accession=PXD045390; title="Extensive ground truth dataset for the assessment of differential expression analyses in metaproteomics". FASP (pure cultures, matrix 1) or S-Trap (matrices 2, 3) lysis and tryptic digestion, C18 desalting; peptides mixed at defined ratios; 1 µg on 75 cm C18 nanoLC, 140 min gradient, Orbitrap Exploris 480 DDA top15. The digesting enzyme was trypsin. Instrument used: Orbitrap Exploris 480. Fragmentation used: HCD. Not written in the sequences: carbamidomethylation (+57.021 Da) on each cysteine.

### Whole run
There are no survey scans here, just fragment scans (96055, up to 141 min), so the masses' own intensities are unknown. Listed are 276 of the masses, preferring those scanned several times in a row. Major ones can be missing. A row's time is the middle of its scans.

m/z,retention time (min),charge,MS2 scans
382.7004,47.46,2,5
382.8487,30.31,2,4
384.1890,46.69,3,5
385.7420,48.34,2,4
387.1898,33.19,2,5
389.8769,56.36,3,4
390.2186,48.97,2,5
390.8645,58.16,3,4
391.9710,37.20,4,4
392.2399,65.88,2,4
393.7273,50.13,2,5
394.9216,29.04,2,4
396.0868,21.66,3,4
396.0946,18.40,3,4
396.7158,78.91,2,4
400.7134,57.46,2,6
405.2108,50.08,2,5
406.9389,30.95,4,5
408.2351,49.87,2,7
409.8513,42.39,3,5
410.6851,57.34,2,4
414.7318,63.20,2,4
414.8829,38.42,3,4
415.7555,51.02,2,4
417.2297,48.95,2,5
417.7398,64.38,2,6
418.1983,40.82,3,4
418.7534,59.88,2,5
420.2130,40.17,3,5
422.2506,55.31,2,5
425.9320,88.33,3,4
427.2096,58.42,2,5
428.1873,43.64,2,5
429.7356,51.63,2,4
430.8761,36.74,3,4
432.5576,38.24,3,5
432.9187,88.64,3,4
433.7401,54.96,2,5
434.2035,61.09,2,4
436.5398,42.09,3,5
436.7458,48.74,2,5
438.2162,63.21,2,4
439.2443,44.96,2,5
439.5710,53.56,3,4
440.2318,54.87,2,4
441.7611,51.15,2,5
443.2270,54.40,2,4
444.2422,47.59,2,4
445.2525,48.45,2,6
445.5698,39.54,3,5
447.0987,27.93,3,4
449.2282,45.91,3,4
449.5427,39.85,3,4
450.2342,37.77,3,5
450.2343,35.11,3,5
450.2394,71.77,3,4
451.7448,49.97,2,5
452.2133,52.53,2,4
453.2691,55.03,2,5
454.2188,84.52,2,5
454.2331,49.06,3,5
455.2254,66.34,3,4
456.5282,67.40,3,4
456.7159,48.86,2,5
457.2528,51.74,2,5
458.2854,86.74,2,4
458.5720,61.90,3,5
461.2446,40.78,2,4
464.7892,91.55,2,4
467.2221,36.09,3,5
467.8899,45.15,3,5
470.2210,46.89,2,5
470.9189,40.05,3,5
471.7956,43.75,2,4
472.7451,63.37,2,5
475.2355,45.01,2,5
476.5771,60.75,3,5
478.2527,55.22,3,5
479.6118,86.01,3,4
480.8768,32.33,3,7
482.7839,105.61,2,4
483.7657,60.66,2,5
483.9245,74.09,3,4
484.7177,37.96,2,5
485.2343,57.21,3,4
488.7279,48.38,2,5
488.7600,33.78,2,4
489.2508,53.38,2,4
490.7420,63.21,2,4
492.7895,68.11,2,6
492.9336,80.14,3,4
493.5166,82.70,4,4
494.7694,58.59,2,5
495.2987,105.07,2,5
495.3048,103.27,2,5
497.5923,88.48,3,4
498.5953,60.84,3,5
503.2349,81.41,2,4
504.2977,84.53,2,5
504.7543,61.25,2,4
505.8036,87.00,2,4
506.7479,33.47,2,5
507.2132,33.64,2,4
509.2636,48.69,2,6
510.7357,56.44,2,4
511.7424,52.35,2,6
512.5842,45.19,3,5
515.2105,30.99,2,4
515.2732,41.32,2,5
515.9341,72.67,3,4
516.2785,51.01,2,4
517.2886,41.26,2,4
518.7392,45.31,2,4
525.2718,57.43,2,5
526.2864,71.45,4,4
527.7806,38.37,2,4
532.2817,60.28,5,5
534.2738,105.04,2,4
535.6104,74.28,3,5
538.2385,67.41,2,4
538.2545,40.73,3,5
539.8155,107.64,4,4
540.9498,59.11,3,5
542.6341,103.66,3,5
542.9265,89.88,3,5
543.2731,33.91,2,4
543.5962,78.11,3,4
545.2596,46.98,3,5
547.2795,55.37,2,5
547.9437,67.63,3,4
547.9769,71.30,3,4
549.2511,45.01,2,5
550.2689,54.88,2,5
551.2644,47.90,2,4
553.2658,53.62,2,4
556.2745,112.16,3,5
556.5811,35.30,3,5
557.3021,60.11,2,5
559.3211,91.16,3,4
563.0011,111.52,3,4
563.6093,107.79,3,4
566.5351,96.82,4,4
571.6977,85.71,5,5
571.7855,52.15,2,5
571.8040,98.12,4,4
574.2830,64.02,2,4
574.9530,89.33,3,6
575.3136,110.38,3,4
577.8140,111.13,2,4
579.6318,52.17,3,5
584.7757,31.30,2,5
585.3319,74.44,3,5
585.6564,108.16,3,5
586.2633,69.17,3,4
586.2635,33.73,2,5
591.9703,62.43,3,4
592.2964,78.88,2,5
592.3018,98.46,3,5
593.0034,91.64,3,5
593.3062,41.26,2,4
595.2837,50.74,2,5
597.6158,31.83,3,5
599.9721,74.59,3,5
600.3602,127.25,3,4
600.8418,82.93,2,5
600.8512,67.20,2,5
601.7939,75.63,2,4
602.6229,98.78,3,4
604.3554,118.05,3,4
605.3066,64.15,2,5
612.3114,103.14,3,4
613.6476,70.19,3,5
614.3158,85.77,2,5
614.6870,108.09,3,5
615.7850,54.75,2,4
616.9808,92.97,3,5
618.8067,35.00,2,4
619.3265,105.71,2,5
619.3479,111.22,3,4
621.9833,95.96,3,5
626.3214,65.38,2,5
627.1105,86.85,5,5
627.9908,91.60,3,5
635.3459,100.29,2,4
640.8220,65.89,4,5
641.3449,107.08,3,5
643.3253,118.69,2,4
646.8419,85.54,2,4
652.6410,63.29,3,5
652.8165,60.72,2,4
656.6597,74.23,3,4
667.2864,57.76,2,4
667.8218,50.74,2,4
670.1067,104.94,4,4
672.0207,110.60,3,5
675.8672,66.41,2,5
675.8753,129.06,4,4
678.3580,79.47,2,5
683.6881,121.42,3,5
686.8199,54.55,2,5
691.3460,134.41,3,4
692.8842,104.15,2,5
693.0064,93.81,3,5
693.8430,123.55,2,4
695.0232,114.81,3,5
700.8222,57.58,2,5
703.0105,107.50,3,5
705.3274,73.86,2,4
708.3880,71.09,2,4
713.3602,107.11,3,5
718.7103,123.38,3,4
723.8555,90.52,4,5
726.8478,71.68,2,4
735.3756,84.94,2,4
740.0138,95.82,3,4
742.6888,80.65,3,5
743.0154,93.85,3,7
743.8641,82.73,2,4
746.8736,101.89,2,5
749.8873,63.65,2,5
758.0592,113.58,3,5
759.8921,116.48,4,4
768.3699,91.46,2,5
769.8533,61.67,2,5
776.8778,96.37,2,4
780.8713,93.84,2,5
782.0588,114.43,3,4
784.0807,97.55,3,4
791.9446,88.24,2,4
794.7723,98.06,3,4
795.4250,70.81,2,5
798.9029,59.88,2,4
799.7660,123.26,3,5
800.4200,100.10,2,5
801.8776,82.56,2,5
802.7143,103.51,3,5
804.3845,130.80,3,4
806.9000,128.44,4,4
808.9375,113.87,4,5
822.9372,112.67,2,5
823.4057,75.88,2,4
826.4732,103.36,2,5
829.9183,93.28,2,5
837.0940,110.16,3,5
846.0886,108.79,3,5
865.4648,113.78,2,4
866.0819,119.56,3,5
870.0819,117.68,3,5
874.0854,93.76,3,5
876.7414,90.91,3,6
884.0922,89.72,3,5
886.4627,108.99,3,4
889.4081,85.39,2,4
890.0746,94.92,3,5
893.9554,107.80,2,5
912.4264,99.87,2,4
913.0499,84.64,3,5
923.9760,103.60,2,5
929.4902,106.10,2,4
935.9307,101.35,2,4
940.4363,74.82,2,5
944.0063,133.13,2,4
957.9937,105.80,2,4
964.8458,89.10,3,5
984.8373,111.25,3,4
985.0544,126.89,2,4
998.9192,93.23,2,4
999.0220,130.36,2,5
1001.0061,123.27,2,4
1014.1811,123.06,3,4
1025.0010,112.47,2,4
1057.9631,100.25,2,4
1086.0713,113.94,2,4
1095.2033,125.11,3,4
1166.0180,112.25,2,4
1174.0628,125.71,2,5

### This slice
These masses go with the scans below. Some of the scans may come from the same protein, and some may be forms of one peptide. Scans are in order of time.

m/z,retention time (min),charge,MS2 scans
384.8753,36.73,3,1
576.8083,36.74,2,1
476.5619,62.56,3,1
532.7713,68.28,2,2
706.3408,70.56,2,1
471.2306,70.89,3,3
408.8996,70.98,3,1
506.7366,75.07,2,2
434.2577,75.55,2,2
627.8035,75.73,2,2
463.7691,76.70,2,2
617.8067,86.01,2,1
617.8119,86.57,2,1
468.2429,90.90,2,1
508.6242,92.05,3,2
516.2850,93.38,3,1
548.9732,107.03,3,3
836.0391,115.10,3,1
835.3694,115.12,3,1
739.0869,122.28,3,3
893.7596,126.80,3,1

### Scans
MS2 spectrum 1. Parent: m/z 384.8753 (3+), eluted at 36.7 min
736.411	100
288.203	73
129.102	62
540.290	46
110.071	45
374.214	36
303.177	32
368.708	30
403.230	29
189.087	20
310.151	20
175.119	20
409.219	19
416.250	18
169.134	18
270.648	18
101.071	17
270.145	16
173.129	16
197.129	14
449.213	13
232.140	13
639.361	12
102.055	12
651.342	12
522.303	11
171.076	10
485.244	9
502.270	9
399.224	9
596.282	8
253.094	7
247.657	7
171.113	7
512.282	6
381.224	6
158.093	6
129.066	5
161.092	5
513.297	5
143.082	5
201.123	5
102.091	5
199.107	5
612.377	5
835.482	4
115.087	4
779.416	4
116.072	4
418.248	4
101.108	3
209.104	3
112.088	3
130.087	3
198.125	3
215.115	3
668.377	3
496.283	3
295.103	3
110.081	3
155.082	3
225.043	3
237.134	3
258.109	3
ID: TAHVIEQAAGR
Estimated probability: 99%
Also possible: none
From: Glutamyl-tRNA(Gln) amidotransferase subunit A (gatA, Q1MHJ5, Rhizobium johnstonii)
Annotation: {"101.071": "imm Q", "102.055": "imm E", "110.071": "imm H", "112.088": "imm R-NH3", "155.082": "b2-H2O", "158.093": "y1-NH3", "175.119": "y1", "215.115": "y2-NH3", "232.140": "y2", "303.177": "y3", "310.151": "b3", "374.214": "y4", "381.224": "a4", "409.219": "b4", "485.244": "y5-NH3", "502.270": "y5", "522.303": "b5", "651.342": "b6"}
Further peaks fit a co-eluting peptide: KSTVPVHDIR (3+), giving y2 288.203, y3 403.230, b4 416.250, y4 540.290, y5 639.361, y6 736.411, y7 835.482

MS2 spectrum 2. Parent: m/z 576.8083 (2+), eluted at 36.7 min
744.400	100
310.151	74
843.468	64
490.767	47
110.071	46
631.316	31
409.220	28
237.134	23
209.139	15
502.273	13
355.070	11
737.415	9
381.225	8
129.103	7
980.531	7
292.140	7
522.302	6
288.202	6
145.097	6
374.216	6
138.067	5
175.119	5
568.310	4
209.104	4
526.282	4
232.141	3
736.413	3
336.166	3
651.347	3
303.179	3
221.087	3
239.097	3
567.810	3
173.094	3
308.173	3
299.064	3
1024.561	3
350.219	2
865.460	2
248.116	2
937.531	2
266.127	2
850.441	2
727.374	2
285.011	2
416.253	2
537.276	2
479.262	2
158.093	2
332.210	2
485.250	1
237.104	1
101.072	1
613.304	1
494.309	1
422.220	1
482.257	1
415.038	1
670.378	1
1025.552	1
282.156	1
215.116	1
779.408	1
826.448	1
The same neutral mass as scan 1, in a different charge state and at about the same time. The peaks in common include that scan's b4, b5, b6, y1, y2, y3, y4 and y5.
ID: TAHVIEQAAGR
Estimated probability: 99%
Also possible: none
From: Glutamyl-tRNA(Gln) amidotransferase subunit A (gatA, Q1MHJ5, Rhizobium johnstonii)
Annotation: {"101.072": "imm Q", "110.071": "imm H", "145.097": "a2", "158.093": "y1-NH3", "173.094": "b2", "175.119": "y1", "209.104": "AH internal", "209.139": "HV-CO internal", "215.116": "y2-NH3", "232.141": "y2", "237.134": "HV internal", "282.156": "a3", "292.140": "b3-H2O", "303.179": "y3", "308.173": "AHV internal", "310.151": "b3", "350.219": "HVI internal", "374.216": "y4", "381.225": "a4", "409.220": "b4", "479.262": "HVIE internal", "482.257": "y9-NH3++", "485.250": "y5-NH3", "490.767": "y9++", "494.309": "a5", "502.273": "y5", "522.302": "b5", "526.282": "y10++", "567.810": "precursor-H2O++", "613.304": "y6-H2O", "631.316": "y6", "651.347": "b6", "727.374": "y7-NH3", "744.400": "y7", "779.408": "b7", "826.448": "y8-NH3", "843.468": "y8", "850.441": "b8", "980.531": "y9"}

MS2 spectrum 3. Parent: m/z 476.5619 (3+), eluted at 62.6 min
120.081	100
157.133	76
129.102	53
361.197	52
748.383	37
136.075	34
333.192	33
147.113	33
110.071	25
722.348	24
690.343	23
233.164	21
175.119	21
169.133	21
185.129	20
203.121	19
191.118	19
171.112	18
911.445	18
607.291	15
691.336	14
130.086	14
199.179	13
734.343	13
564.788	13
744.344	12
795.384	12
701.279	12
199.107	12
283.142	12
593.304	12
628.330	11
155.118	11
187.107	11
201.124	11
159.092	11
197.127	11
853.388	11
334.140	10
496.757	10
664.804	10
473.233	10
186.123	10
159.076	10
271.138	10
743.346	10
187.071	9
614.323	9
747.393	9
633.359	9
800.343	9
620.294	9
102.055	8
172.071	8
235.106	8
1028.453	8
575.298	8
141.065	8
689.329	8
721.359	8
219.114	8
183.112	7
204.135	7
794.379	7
ID: VDGKDIVDM(ox)YEK
Estimated probability: 90%
Also possible: none
From: Glutamyl-tRNA(Gln) amidotransferase subunit A (gatA, Q1MHJ5, Rhizobium johnstonii)
Annotation: {"102.055": "imm E", "129.102": "y1-H2O", "130.086": "y1-NH3", "136.075": "imm Y", "147.113": "y1", "187.107": "a2", "607.291": "y10++", "628.330": "b6", "664.804": "y11++", "701.279": "y5", "800.343": "y6", "1028.453": "y8"}

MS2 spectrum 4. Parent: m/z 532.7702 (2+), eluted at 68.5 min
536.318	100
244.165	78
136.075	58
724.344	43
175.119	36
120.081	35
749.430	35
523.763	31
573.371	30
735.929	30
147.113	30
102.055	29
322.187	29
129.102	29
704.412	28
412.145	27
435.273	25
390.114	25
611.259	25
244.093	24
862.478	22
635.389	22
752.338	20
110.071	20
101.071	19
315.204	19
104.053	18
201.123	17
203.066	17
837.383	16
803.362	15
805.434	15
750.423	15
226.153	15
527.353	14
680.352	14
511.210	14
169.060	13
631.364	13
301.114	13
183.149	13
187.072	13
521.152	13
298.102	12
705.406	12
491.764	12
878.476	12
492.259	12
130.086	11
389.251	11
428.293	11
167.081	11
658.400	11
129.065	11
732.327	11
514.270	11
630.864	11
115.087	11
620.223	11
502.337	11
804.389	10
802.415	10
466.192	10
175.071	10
ID: EGENVTIFR
Estimated probability: 99%
Also possible: none
From: Glutathionylspermidine synthetase (pRL120092, Q1M511, Rhizobium johnstonii)
Annotation: {"102.055": "a1", "120.081": "imm F", "169.060": "b2-H2O", "175.119": "y1", "187.072": "b2", "298.102": "b3-H2O", "301.114": "GEN internal", "322.187": "y2", "412.145": "b4-H2O", "435.273": "y3", "511.210": "b5-H2O", "523.763": "precursor-H2O++", "536.318": "y4", "635.389": "y5", "749.430": "y6", "878.476": "y7"}
Further peaks fit a co-eluting peptide: SDGTMALITR (2+), giving b2 203.066, y3 389.251, y4 502.337, y5 573.371, y6 704.412, y8 862.478

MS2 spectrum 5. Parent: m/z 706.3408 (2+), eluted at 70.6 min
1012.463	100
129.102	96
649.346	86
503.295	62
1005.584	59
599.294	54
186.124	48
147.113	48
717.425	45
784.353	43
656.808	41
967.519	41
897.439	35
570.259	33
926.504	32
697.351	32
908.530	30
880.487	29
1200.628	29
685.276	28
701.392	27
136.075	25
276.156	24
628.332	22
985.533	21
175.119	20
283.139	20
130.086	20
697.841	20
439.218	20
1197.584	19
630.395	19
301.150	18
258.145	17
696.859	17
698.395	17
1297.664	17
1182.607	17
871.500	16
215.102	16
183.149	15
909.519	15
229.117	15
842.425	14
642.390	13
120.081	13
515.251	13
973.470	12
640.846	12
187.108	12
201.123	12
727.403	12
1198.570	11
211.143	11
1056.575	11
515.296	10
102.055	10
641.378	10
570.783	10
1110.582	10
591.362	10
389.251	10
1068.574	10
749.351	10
Compared with scan 3, this peptide measures about 16.00 Da lighter. The peaks in common include scan 3's b6 and y1. Shifted by that mass, divided by the ion's charge: that scan's y6 to 784.353, y8 to 1012.463, y10++ to 599.294, y11++ to 656.808.
ID: VDGKDIVDMYEK
Estimated probability: 99%
Also possible: none
From: Glutamyl-tRNA(Gln) amidotransferase subunit A (gatA, Q1MHJ5, Rhizobium johnstonii)
Annotation: {"102.055": "imm E", "129.102": "y1-H2O", "130.086": "y1-NH3", "136.075": "imm Y", "147.113": "y1", "186.124": "GK internal", "187.108": "a2", "215.102": "b2", "258.145": "y2-H2O", "276.156": "y2", "301.150": "DGK internal", "439.218": "y3", "515.251": "b5", "570.259": "y4", "570.783": "y9++", "599.294": "y10++", "628.332": "b6", "656.808": "y11++", "727.403": "b7", "784.353": "y6", "842.425": "b8", "897.439": "y7", "973.470": "b9", "1012.463": "y8", "1197.584": "y10"}
Further peaks fit a co-eluting peptide: LDGGTSYSGAIITR (2+), giving y1 175.119, b2 229.117, y3 389.251, y6 630.395, y7 717.425, y8 880.487, y9 967.519, y10 1068.574, y12 1182.607

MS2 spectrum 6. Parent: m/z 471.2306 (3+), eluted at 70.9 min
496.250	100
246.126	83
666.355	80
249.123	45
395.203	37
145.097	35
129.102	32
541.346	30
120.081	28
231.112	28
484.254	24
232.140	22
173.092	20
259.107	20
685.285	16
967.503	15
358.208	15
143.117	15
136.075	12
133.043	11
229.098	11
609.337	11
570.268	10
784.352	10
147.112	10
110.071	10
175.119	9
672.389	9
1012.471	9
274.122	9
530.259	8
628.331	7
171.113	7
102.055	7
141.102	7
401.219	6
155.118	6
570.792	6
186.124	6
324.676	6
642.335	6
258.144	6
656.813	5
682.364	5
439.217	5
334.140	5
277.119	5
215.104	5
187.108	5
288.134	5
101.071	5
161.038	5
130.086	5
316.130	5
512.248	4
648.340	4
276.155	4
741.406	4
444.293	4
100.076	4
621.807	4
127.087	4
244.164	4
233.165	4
The same neutral mass as scan 5, at another charge and at about the same time. Recurring here: that scan's y1, y2, y3, y4, y6, y8, y9++ and y11++.
ID: VDGKDIVDMYEK
Estimated probability: 99%
Also possible: none
From: Glutamyl-tRNA(Gln) amidotransferase subunit A (gatA, Q1MHJ5, Rhizobium johnstonii)
Annotation: {"102.055": "imm E", "129.102": "y1-H2O", "130.086": "y1-NH3", "136.075": "imm Y", "147.112": "y1", "187.108": "a2", "215.104": "b2", "249.123": "b5-H2O++", "258.144": "y2-H2O", "276.155": "y2", "277.119": "y4-NH3++", "334.140": "y5-H2O++", "439.217": "y3", "570.268": "y4", "570.792": "y9++", "628.331": "b6", "656.813": "y11++", "685.285": "y5", "784.352": "y6", "1012.471": "y8"}
Further peaks fit a co-eluting peptide: EFGLTYGR (2+), giving y1 175.119, y2 232.140, y3 395.203, y4 496.250, y5 609.337, y6 666.355

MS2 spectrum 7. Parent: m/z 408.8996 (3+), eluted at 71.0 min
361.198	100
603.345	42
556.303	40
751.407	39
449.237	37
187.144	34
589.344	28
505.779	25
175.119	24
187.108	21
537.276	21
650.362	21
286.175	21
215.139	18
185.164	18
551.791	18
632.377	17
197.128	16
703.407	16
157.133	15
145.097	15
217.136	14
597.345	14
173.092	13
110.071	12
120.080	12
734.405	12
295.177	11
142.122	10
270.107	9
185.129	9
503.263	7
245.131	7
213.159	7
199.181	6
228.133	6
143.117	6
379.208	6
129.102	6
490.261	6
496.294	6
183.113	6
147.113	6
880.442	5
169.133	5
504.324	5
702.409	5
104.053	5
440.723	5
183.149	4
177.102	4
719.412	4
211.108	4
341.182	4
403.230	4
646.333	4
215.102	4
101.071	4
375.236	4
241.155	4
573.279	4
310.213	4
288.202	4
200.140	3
ID: ITLPARPDWR
Estimated probability: 99%
Also possible: none
From: Glutathionylspermidine synthetase (pRL120092, Q1M511, Rhizobium johnstonii)
Annotation: {"175.119": "y1", "187.144": "a2", "197.128": "b2-H2O", "215.139": "b2", "310.213": "b3-H2O", "361.198": "y2", "375.236": "b7++", "440.723": "y7-NH3++", "449.237": "y7++", "505.779": "y8++", "537.276": "PARPD internal", "556.303": "y9++", "573.279": "y4", "880.442": "y7-NH3"}

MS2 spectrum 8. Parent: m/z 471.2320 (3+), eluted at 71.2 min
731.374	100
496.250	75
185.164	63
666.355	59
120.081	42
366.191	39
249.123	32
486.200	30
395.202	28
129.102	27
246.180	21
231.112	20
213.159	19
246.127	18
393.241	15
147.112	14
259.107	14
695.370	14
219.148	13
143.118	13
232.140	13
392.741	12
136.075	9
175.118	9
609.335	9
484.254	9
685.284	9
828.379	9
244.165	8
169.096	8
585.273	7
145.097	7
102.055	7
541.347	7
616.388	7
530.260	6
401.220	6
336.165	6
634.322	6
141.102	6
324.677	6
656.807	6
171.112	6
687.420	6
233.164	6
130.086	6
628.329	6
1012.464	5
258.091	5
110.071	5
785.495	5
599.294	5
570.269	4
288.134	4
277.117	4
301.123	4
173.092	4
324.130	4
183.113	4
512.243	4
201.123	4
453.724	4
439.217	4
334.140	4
The same precursor as scan 6 and at about the same time. Recurring here: that scan's b6, y1, y3, y5, y8 and y11++.
ID: VDGKDIVDMYEK
Estimated probability: 90%
Also possible: none
From: Glutamyl-tRNA(Gln) amidotransferase subunit A (gatA, Q1MHJ5, Rhizobium johnstonii)
Annotation: {"102.055": "imm E", "129.102": "y1-H2O", "130.086": "y1-NH3", "136.075": "imm Y", "147.112": "y1", "249.123": "b5-H2O++", "277.117": "y4-NH3++", "334.140": "y5-H2O++", "439.217": "y3", "599.294": "y10++", "628.329": "b6", "656.807": "y11++", "685.284": "y5", "1012.464": "y8"}
Further peaks fit a co-eluting peptide: EFGLTYGR (2+), giving y1 175.118, y2 232.140, y3 395.202, y4 496.250, y5 609.335, y6 666.355

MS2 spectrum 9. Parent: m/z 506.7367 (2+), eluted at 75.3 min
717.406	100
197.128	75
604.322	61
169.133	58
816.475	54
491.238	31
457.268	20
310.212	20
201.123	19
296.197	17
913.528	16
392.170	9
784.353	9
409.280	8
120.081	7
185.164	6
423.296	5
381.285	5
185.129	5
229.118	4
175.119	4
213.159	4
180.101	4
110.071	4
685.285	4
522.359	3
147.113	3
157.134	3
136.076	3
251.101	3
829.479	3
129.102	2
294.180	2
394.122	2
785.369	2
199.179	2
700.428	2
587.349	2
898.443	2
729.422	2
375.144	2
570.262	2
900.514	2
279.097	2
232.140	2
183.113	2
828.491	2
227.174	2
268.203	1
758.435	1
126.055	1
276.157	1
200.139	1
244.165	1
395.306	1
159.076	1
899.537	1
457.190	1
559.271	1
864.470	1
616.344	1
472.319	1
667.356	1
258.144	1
Relative to scan 5, this peptide measures about 399.21 Da lighter. Recurring here: scan 5's y1, y2, y4 and y6. Moved by the same mass: that scan's b6 to 229.118 (b2 here).
ID: DIVDMYEK
Estimated probability: 90%
Also possible: none
From: Glutamyl-tRNA(Gln) amidotransferase subunit A (gatA, Q1MHJ5, Rhizobium johnstonii)
Annotation: {"129.102": "y1-H2O", "136.076": "imm Y", "147.113": "y1", "201.123": "a2", "229.118": "b2", "258.144": "y2-H2O", "276.157": "y2", "570.262": "y4", "685.285": "y5", "784.353": "y6"}
Further peaks fit a co-eluting peptide: VPVIIVCGR (2+), giving y1 175.119, b2 197.128, y2 232.140, b3 296.197, y3 392.170, b4 409.280, y4 491.238, y5 604.322, y6 717.406, y7 816.475, y8 913.528

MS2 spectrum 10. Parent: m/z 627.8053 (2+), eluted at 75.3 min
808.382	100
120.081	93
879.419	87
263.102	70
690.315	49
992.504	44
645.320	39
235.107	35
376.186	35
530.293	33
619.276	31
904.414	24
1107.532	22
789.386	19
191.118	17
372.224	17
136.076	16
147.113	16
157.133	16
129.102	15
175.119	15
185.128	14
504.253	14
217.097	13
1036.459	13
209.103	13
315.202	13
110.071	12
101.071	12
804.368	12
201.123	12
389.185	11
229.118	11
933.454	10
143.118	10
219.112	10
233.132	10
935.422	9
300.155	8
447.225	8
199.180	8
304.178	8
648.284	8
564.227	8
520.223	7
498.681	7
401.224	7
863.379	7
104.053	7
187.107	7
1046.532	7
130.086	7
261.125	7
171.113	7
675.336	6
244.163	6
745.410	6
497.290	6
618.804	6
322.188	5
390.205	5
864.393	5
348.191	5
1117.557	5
ID: FDLAYDGTGPAK
Estimated probability: 99%
Also possible: none
From: Glutathionylspermidine synthetase (pRL120092, Q1M511, Rhizobium johnstonii)
Annotation: {"120.081": "imm F", "129.102": "y1-H2O", "130.086": "y1-NH3", "136.076": "imm Y", "147.113": "y1", "157.133": "LA-CO internal", "185.128": "LA internal", "201.123": "y2-NH3", "229.118": "DL internal", "235.107": "a2", "263.102": "b2", "300.155": "DLA internal", "315.202": "y3", "348.191": "a3", "372.224": "y4", "376.186": "b3", "447.225": "b4", "530.293": "y6", "645.320": "y7", "808.382": "y8", "879.419": "y9", "992.504": "y10", "1107.532": "y11"}
Further peaks fit a co-eluting peptide: M(ox)IQMQTNLDVADNSGAR (3+), giving y1 175.119, b2 261.125, b3 389.185, y5 504.253, b4 520.223, y6 619.276, b5 648.284, y7 690.315, y8 789.386, b7 863.379, y9 904.414

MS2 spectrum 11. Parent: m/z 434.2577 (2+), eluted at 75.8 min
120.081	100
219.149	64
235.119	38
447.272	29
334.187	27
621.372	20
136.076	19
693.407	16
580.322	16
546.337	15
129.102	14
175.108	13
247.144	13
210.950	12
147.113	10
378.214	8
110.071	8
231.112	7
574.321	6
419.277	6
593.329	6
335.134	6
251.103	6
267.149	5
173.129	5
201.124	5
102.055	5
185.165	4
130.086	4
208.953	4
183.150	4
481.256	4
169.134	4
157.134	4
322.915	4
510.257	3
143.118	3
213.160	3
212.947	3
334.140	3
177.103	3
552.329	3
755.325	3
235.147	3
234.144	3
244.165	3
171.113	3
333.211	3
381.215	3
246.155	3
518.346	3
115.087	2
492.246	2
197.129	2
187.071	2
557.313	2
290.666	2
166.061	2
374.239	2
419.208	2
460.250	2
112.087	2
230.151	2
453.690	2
ID: unassigned

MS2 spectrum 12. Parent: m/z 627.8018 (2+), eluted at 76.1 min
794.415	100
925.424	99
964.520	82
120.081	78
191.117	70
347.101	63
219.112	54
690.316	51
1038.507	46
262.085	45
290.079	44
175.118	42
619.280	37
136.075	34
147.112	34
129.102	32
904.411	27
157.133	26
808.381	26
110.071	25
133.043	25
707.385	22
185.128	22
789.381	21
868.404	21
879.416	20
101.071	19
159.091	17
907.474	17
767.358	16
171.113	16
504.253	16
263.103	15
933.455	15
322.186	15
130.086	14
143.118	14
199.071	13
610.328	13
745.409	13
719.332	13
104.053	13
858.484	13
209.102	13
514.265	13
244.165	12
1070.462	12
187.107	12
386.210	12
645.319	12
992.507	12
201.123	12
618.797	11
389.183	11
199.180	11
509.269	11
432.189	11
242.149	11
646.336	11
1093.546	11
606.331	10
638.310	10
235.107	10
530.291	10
Same precursor as scan 10. Shared peaks include scan 10's b2, y1, y6, y7, y8, y9 and y10.
ID: FDLAYDGTGPAK
Estimated probability: 95%
Also possible: none
From: Glutathionylspermidine synthetase (pRL120092, Q1M511, Rhizobium johnstonii)
Annotation: {"120.081": "imm F", "129.102": "y1-H2O", "130.086": "y1-NH3", "136.075": "imm Y", "147.112": "y1", "201.123": "y2-NH3", "235.107": "a2", "263.103": "b2", "530.291": "y6", "618.797": "precursor-H2O++", "619.280": "precursor-NH3++", "645.319": "y7", "808.381": "y8", "879.416": "y9", "992.507": "y10"}
Further peaks fit a co-eluting peptide: CEGISTNGLFR (2+), giving y1 175.118, b2 290.079, y2 322.186, b3 347.101, y5 606.331, y6 707.385, y7 794.415, y9 964.520

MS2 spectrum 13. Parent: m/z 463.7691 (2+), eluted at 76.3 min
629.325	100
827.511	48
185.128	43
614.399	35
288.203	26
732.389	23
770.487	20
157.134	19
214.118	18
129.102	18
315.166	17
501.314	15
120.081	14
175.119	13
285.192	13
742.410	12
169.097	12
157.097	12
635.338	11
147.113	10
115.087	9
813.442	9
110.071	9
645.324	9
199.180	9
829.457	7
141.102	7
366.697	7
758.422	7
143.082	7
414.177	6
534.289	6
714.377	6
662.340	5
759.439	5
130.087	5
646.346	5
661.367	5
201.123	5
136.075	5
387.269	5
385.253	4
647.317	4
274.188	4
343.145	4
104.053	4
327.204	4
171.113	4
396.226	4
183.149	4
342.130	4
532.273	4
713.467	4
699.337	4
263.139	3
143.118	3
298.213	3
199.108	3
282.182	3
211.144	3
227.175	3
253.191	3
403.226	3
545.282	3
ID: LAIPEDLR
Estimated probability: 98%
Also possible: none
From: Glutathionylspermidine synthetase (pRL120092, Q1M511, Rhizobium johnstonii)
Annotation: {"157.134": "a2", "175.119": "y1", "185.128": "b2", "282.182": "AIP internal", "288.203": "y2", "298.213": "b3", "315.166": "y5++", "342.130": "PED internal", "403.226": "y3", "532.273": "y4", "629.325": "y5", "742.410": "y6", "813.442": "y7"}
Further peaks fit a co-eluting peptide: VGGVLNIVR (2+), giving b2 157.097, b3 214.118, y2 274.188, y3 387.269, y4 501.314, y5 614.399, y6 713.467, y7 770.487, y8 827.511

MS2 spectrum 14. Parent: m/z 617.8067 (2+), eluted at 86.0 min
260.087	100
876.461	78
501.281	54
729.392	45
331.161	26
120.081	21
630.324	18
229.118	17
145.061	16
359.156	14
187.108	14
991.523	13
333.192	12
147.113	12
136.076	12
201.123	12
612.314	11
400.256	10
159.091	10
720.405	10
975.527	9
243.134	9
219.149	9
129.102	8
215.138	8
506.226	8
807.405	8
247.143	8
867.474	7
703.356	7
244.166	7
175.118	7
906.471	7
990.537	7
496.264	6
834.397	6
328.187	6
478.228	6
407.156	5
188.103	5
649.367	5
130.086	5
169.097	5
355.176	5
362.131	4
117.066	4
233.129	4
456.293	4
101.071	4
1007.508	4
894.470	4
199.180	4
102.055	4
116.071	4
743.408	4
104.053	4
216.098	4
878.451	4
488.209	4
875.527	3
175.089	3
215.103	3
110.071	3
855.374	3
ID: SGDVFVEPAWK
Estimated probability: 99%
Also possible: none
From: Glutathionylspermidine synthetase (pRL120092, Q1M511, Rhizobium johnstonii)
Annotation: {"102.055": "imm E", "117.066": "a2", "120.081": "imm F", "129.102": "y1-H2O", "130.086": "y1-NH3", "145.061": "b2", "147.113": "y1", "159.091": "imm W", "169.097": "PA internal", "187.108": "DV-CO internal", "201.123": "VE-CO internal", "215.103": "DV internal", "219.149": "VF-CO internal", "229.118": "VE internal", "247.143": "VF internal", "260.087": "b3", "331.161": "a4", "333.192": "y2", "355.176": "PAW internal", "359.156": "b4", "478.228": "a5", "488.209": "b5-H2O", "501.281": "y4", "506.226": "b5", "612.314": "y5-H2O", "630.324": "y5", "729.392": "y6", "876.461": "y7", "975.527": "y8"}

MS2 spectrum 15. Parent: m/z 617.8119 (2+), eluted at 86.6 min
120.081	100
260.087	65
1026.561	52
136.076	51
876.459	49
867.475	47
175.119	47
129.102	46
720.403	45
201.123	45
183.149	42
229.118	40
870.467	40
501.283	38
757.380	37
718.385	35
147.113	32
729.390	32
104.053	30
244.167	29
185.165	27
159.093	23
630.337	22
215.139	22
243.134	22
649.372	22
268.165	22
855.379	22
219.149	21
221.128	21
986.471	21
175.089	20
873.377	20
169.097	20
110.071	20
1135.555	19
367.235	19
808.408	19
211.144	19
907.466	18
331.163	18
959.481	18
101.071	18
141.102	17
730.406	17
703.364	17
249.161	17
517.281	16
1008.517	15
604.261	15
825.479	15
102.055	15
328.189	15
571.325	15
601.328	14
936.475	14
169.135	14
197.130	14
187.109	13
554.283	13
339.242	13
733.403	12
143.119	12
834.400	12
Same precursor as scan 14. Shared peaks include scan 14's b3, y1, y4, y6 and y7.
ID: SGDVFVEPAWK
Estimated probability: 99%
Also possible: none
From: Glutathionylspermidine synthetase (pRL120092, Q1M511, Rhizobium johnstonii)
Annotation: {"102.055": "imm E", "120.081": "imm F", "129.102": "y1-H2O", "147.113": "y1", "159.093": "imm W", "260.087": "b3", "501.283": "y4", "729.390": "y6", "876.459": "y7"}

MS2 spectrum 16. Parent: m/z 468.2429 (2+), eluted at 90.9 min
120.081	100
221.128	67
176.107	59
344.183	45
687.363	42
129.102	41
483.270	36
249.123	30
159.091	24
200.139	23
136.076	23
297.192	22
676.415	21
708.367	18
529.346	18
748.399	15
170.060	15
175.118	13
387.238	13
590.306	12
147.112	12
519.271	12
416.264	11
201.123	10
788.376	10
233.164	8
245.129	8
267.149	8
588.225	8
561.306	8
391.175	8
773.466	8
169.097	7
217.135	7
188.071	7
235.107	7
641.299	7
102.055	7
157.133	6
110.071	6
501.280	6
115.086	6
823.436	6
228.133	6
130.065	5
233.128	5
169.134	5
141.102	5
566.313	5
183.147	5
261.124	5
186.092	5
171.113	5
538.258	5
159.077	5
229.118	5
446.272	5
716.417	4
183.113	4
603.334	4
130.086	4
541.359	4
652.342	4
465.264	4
ID: FTPAKWW
Estimated probability: 90%
Also possible: none
From: Glutamyl-tRNA(Gln) amidotransferase subunit A (gatA, Q1MHJ5, Rhizobium johnstonii)
Annotation: {"120.081": "imm F", "159.091": "imm W", "221.128": "a2", "249.123": "b2", "297.192": "PAK internal", "344.183": "y5++", "391.175": "y2", "483.270": "PAKW internal", "519.271": "y3", "590.306": "y4", "687.363": "y5"}

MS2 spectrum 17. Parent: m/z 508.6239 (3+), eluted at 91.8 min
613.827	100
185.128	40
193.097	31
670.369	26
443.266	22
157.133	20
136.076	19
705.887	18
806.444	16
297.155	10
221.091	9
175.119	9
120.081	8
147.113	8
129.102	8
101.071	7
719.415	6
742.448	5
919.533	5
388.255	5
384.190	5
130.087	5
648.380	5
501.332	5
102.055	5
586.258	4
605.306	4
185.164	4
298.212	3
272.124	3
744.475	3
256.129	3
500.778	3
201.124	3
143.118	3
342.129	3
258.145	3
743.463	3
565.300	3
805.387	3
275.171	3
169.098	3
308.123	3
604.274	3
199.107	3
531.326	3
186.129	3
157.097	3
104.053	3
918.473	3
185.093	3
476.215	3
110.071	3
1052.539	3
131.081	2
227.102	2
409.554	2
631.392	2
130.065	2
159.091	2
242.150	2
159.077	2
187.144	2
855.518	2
Relative to scan 13, the neutral mass is about 597.33 Da heavier. The peaks in common include that scan's b2, b3 and y1. Shifted by that mass, divided by the ion's charge: scan 13's y5++ to 613.827 (y10++ here).
ID: LAIPEDLRDVVQR
Estimated probability: 98%
Also possible: none
From: Glutathionylspermidine synthetase (pRL120092, Q1M511, Rhizobium johnstonii)
Annotation: {"101.071": "imm Q", "102.055": "imm E", "157.133": "a2", "175.119": "y1", "185.128": "b2", "199.107": "PE-CO internal", "227.102": "PE internal", "298.212": "b3", "342.129": "PED internal", "409.554": "y10+++", "443.266": "y7++", "500.778": "y8++", "565.300": "y9++", "613.827": "y10++", "670.369": "y11++", "705.887": "y12++"}
Further peaks fit a co-eluting peptide: GYSPAQISAM(ox)ILQK (3+), giving y1 147.113, b2 221.091, y2 275.171, b3 308.123, y3 388.255, b5 476.215, b6 604.274, y6 719.415, y7 806.444

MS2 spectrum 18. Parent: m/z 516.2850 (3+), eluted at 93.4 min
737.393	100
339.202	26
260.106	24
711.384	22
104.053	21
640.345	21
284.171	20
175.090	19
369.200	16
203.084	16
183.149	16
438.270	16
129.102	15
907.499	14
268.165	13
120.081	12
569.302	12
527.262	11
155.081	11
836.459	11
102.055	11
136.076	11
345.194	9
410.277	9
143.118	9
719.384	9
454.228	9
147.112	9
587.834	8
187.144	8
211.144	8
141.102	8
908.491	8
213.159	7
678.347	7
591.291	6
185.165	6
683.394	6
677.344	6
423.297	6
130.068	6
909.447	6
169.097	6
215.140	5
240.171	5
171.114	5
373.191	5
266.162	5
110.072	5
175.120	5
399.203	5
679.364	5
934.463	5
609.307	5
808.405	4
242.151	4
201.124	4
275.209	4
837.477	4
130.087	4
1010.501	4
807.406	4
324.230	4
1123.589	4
ID: MAGLPGIAVPAGLDHK
Estimated probability: 99%
Also possible: none
From: Glutamyl-tRNA(Gln) amidotransferase subunit A (gatA, Q1MHJ5, Rhizobium johnstonii)
Annotation: {"104.053": "imm M", "110.072": "imm H", "129.102": "y1-H2O", "130.087": "y1-NH3", "141.102": "PA-CO internal", "143.118": "GL-CO internal", "147.112": "y1", "155.081": "PG internal", "169.097": "PA internal", "171.114": "GL internal", "175.090": "a2", "183.149": "LP-CO internal", "203.084": "b2", "211.144": "LP internal", "242.151": "AGL internal", "260.106": "b3", "266.162": "y2-H2O", "268.165": "GLP internal", "284.171": "y2", "339.202": "AGLP internal", "345.194": "a4", "369.200": "y7++", "373.191": "b4", "399.203": "y3", "438.270": "PGIAV internal", "454.228": "PAGLD internal", "527.262": "b6", "569.302": "y5", "587.834": "y12++", "591.291": "PAGLDH internal", "640.345": "b7", "683.394": "a8", "711.384": "b8", "719.384": "y7-H2O", "737.393": "y7", "836.459": "y8", "907.499": "b10"}

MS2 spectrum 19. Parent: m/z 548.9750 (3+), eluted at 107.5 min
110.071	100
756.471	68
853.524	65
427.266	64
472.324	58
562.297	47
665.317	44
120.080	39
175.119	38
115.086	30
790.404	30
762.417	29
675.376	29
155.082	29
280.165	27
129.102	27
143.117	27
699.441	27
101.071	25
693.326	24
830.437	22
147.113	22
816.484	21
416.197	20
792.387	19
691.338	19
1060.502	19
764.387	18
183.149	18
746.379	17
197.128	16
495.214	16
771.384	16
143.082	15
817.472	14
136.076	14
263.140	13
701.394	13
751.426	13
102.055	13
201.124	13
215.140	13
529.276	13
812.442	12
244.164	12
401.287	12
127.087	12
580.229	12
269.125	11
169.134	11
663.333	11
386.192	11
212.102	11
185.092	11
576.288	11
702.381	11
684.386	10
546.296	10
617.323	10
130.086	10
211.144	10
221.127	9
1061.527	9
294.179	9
ID: no peptide assigned

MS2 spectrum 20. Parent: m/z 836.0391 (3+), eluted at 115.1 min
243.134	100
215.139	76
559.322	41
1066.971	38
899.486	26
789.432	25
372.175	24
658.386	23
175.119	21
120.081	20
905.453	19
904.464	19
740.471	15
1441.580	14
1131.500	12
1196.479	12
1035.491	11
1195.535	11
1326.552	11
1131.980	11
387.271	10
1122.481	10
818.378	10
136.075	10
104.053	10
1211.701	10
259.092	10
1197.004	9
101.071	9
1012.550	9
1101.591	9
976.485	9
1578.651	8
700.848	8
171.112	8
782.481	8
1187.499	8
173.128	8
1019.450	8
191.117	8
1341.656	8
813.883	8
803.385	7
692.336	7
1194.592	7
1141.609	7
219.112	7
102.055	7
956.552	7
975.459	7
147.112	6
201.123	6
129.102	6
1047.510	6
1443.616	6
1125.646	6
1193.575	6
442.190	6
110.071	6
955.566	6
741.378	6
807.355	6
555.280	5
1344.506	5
ID: IEEPSQELHDMCMDMVGDIVR isolated at M+2
Estimated probability: 99%
Also possible: none
From: Glutathionylspermidine synthetase (pRL120092, Q1M511, Rhizobium johnstonii)
Annotation: {"101.071": "imm Q", "102.055": "imm E", "104.053": "imm M", "110.071": "imm H", "175.119": "y1", "215.139": "a2", "243.134": "b2", "259.092": "EE internal", "372.175": "b3", "387.271": "y3", "442.190": "EPSQ internal", "555.280": "PSQEL internal", "559.322": "y5", "658.386": "y6", "692.336": "PSQELH internal", "789.432": "y7", "904.464": "y8", "1035.491": "y9", "1066.971": "y18++", "1122.481": "y19-H2O++", "1131.500": "y19++", "1187.499": "y20-NH3++", "1195.535": "y10", "1326.552": "y11", "1441.580": "y12", "1578.651": "y13"}

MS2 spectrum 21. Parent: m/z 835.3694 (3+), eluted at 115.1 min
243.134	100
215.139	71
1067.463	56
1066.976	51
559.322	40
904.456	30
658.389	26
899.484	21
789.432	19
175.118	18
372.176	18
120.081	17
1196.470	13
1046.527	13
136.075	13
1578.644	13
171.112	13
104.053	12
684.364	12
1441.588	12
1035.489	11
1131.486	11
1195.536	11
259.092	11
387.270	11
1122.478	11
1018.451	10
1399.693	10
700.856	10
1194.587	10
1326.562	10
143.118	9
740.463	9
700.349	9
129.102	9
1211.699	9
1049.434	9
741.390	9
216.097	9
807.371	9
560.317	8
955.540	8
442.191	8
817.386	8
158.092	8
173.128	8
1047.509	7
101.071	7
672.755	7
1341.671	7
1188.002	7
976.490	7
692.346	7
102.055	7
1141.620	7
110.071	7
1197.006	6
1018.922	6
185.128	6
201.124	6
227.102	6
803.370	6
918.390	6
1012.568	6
ID: IEEPSQELHDMCMDMVGDIVR
Estimated probability: 99%
Also possible: none
From: Glutathionylspermidine synthetase (pRL120092, Q1M511, Rhizobium johnstonii)
Annotation: {"101.071": "imm Q", "102.055": "imm E", "104.053": "imm M", "110.071": "imm H", "158.092": "y1-NH3", "175.118": "y1", "215.139": "a2", "227.102": "EP internal", "243.134": "b2", "259.092": "EE internal", "372.176": "b3", "387.270": "y3", "442.191": "EPSQ internal", "559.322": "y5", "658.389": "y6", "789.432": "y7", "904.456": "y8", "1018.451": "y17++", "1035.489": "y9", "1066.976": "y18++", "1122.478": "y19-H2O++", "1131.486": "y19++", "1195.536": "y10", "1326.562": "y11", "1441.588": "y12", "1578.644": "y13"}
Further peaks fit a co-eluting peptide: SAGIFFAAYGPPISDR (2+), giving b3 216.097, y6 684.364, y7 741.390, y10 1046.527

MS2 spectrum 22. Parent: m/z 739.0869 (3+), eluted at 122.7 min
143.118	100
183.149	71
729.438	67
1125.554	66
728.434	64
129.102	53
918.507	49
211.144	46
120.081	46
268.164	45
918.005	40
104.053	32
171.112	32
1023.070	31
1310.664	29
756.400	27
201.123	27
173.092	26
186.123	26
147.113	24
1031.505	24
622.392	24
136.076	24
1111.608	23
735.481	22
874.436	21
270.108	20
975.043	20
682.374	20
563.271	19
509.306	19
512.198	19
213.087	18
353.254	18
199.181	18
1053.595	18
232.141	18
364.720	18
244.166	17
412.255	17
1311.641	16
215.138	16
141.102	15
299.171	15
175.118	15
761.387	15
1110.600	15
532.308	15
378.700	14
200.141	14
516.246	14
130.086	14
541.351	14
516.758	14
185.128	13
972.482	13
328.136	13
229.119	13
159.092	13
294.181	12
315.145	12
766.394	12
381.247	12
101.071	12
ID: GLPLGLQLIGKPFDEETLFK
Estimated probability: 90%
Also possible: none
From: Glutamyl-tRNA(Gln) amidotransferase subunit A (gatA, Q1MHJ5, Rhizobium johnstonii)
Annotation: {"101.071": "imm Q", "120.081": "imm F", "129.102": "y1-H2O", "130.086": "y1-NH3", "143.118": "a2", "147.113": "y1", "171.112": "b2", "268.164": "b3", "294.181": "y2", "299.171": "GLQ internal", "353.254": "a4", "381.247": "b4", "412.255": "LGLQ internal", "509.306": "PLGLQ internal", "563.271": "y9++", "622.392": "PLGLQL internal", "766.394": "y6", "918.005": "y16++", "918.507": "y16++ isotope", "1023.070": "y18++", "1125.554": "y9", "1310.664": "y11"}

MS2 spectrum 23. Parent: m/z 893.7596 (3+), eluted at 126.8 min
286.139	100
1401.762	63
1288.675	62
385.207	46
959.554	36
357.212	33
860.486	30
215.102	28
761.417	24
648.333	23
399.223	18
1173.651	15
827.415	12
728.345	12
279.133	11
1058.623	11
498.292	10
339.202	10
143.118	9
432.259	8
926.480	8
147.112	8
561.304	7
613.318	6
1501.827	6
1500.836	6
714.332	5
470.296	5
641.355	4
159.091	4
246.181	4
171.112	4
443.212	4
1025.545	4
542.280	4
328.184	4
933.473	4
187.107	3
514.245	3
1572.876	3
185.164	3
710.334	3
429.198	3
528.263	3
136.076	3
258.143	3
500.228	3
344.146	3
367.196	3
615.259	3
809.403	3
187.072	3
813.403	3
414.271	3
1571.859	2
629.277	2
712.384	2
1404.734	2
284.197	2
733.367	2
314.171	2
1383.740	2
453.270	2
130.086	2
ID: unassigned
Part of the spectrum fits: VDAVIDDVVVLSEWVK (2+), giving y1 147.112, b2 215.102, y2 246.181, b3 286.139, b4 385.207, y3 432.259, b5 498.292, y4 561.304, b6 613.318, y5 648.333, b7 728.345, y6 761.417, b8 827.415, y7 860.486, b9 926.480, y8 959.554, b10 1025.545, y9 1058.623, y10 1173.651, y11 1288.675, y12 1401.762, y13 1500.836, y14 1571.859

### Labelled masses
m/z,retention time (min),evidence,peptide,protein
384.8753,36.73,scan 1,TAHVIEQAAGR,gatA
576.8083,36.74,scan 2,TAHVIEQAAGR,gatA
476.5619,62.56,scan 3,VDGKDIVDM(ox)YEK,gatA
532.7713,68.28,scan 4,EGENVTIFR,Glutathionylspermidine synthetase (Q1M511)
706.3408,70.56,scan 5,VDGKDIVDMYEK,gatA
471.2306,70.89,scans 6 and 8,VDGKDIVDMYEK,gatA
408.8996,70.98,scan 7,ITLPARPDWR,Glutathionylspermidine synthetase (Q1M511)
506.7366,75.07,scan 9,DIVDMYEK,gatA
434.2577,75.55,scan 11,no label,-
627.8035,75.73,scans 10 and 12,FDLAYDGTGPAK,Glutathionylspermidine synthetase (Q1M511)
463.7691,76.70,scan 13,LAIPEDLR,Glutathionylspermidine synthetase (Q1M511)
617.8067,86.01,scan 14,SGDVFVEPAWK,Glutathionylspermidine synthetase (Q1M511)
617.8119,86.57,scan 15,SGDVFVEPAWK,Glutathionylspermidine synthetase (Q1M511)
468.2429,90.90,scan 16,FTPAKWW,gatA
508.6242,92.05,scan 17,LAIPEDLRDVVQR,Glutathionylspermidine synthetase (Q1M511)
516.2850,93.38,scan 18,MAGLPGIAVPAGLDHK,gatA
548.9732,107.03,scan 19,no label,-
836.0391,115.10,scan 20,IEEPSQELHDMCMDMVGDIVR isolated at M+2,Glutathionylspermidine synthetase (Q1M511)
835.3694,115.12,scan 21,IEEPSQELHDMCMDMVGDIVR,Glutathionylspermidine synthetase (Q1M511)
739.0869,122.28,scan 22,GLPLGLQLIGKPFDEETLFK,gatA
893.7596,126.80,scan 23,no label,-

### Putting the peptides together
- Scans 1, 2, 3, 5, 6, 8, 9, 16, 18 and 22: 6 peptides of Glutamyl-tRNA(Gln) amidotransferase subunit A (gatA, Q1MHJ5, Rhizobium johnstonii). These scans cover residues 338-349 and 440-493 of its 493 residues.
- Scans 4, 7, 10, 12, 13, 14, 15, 17, 20 and 21: 7 peptides of Glutathionylspermidine synthetase (pRL120092, Q1M511, Rhizobium johnstonii). These scans cover residues 4-13, 49-69, 77-89, 102-113, 249-259 and 307-315 of its 385 residues.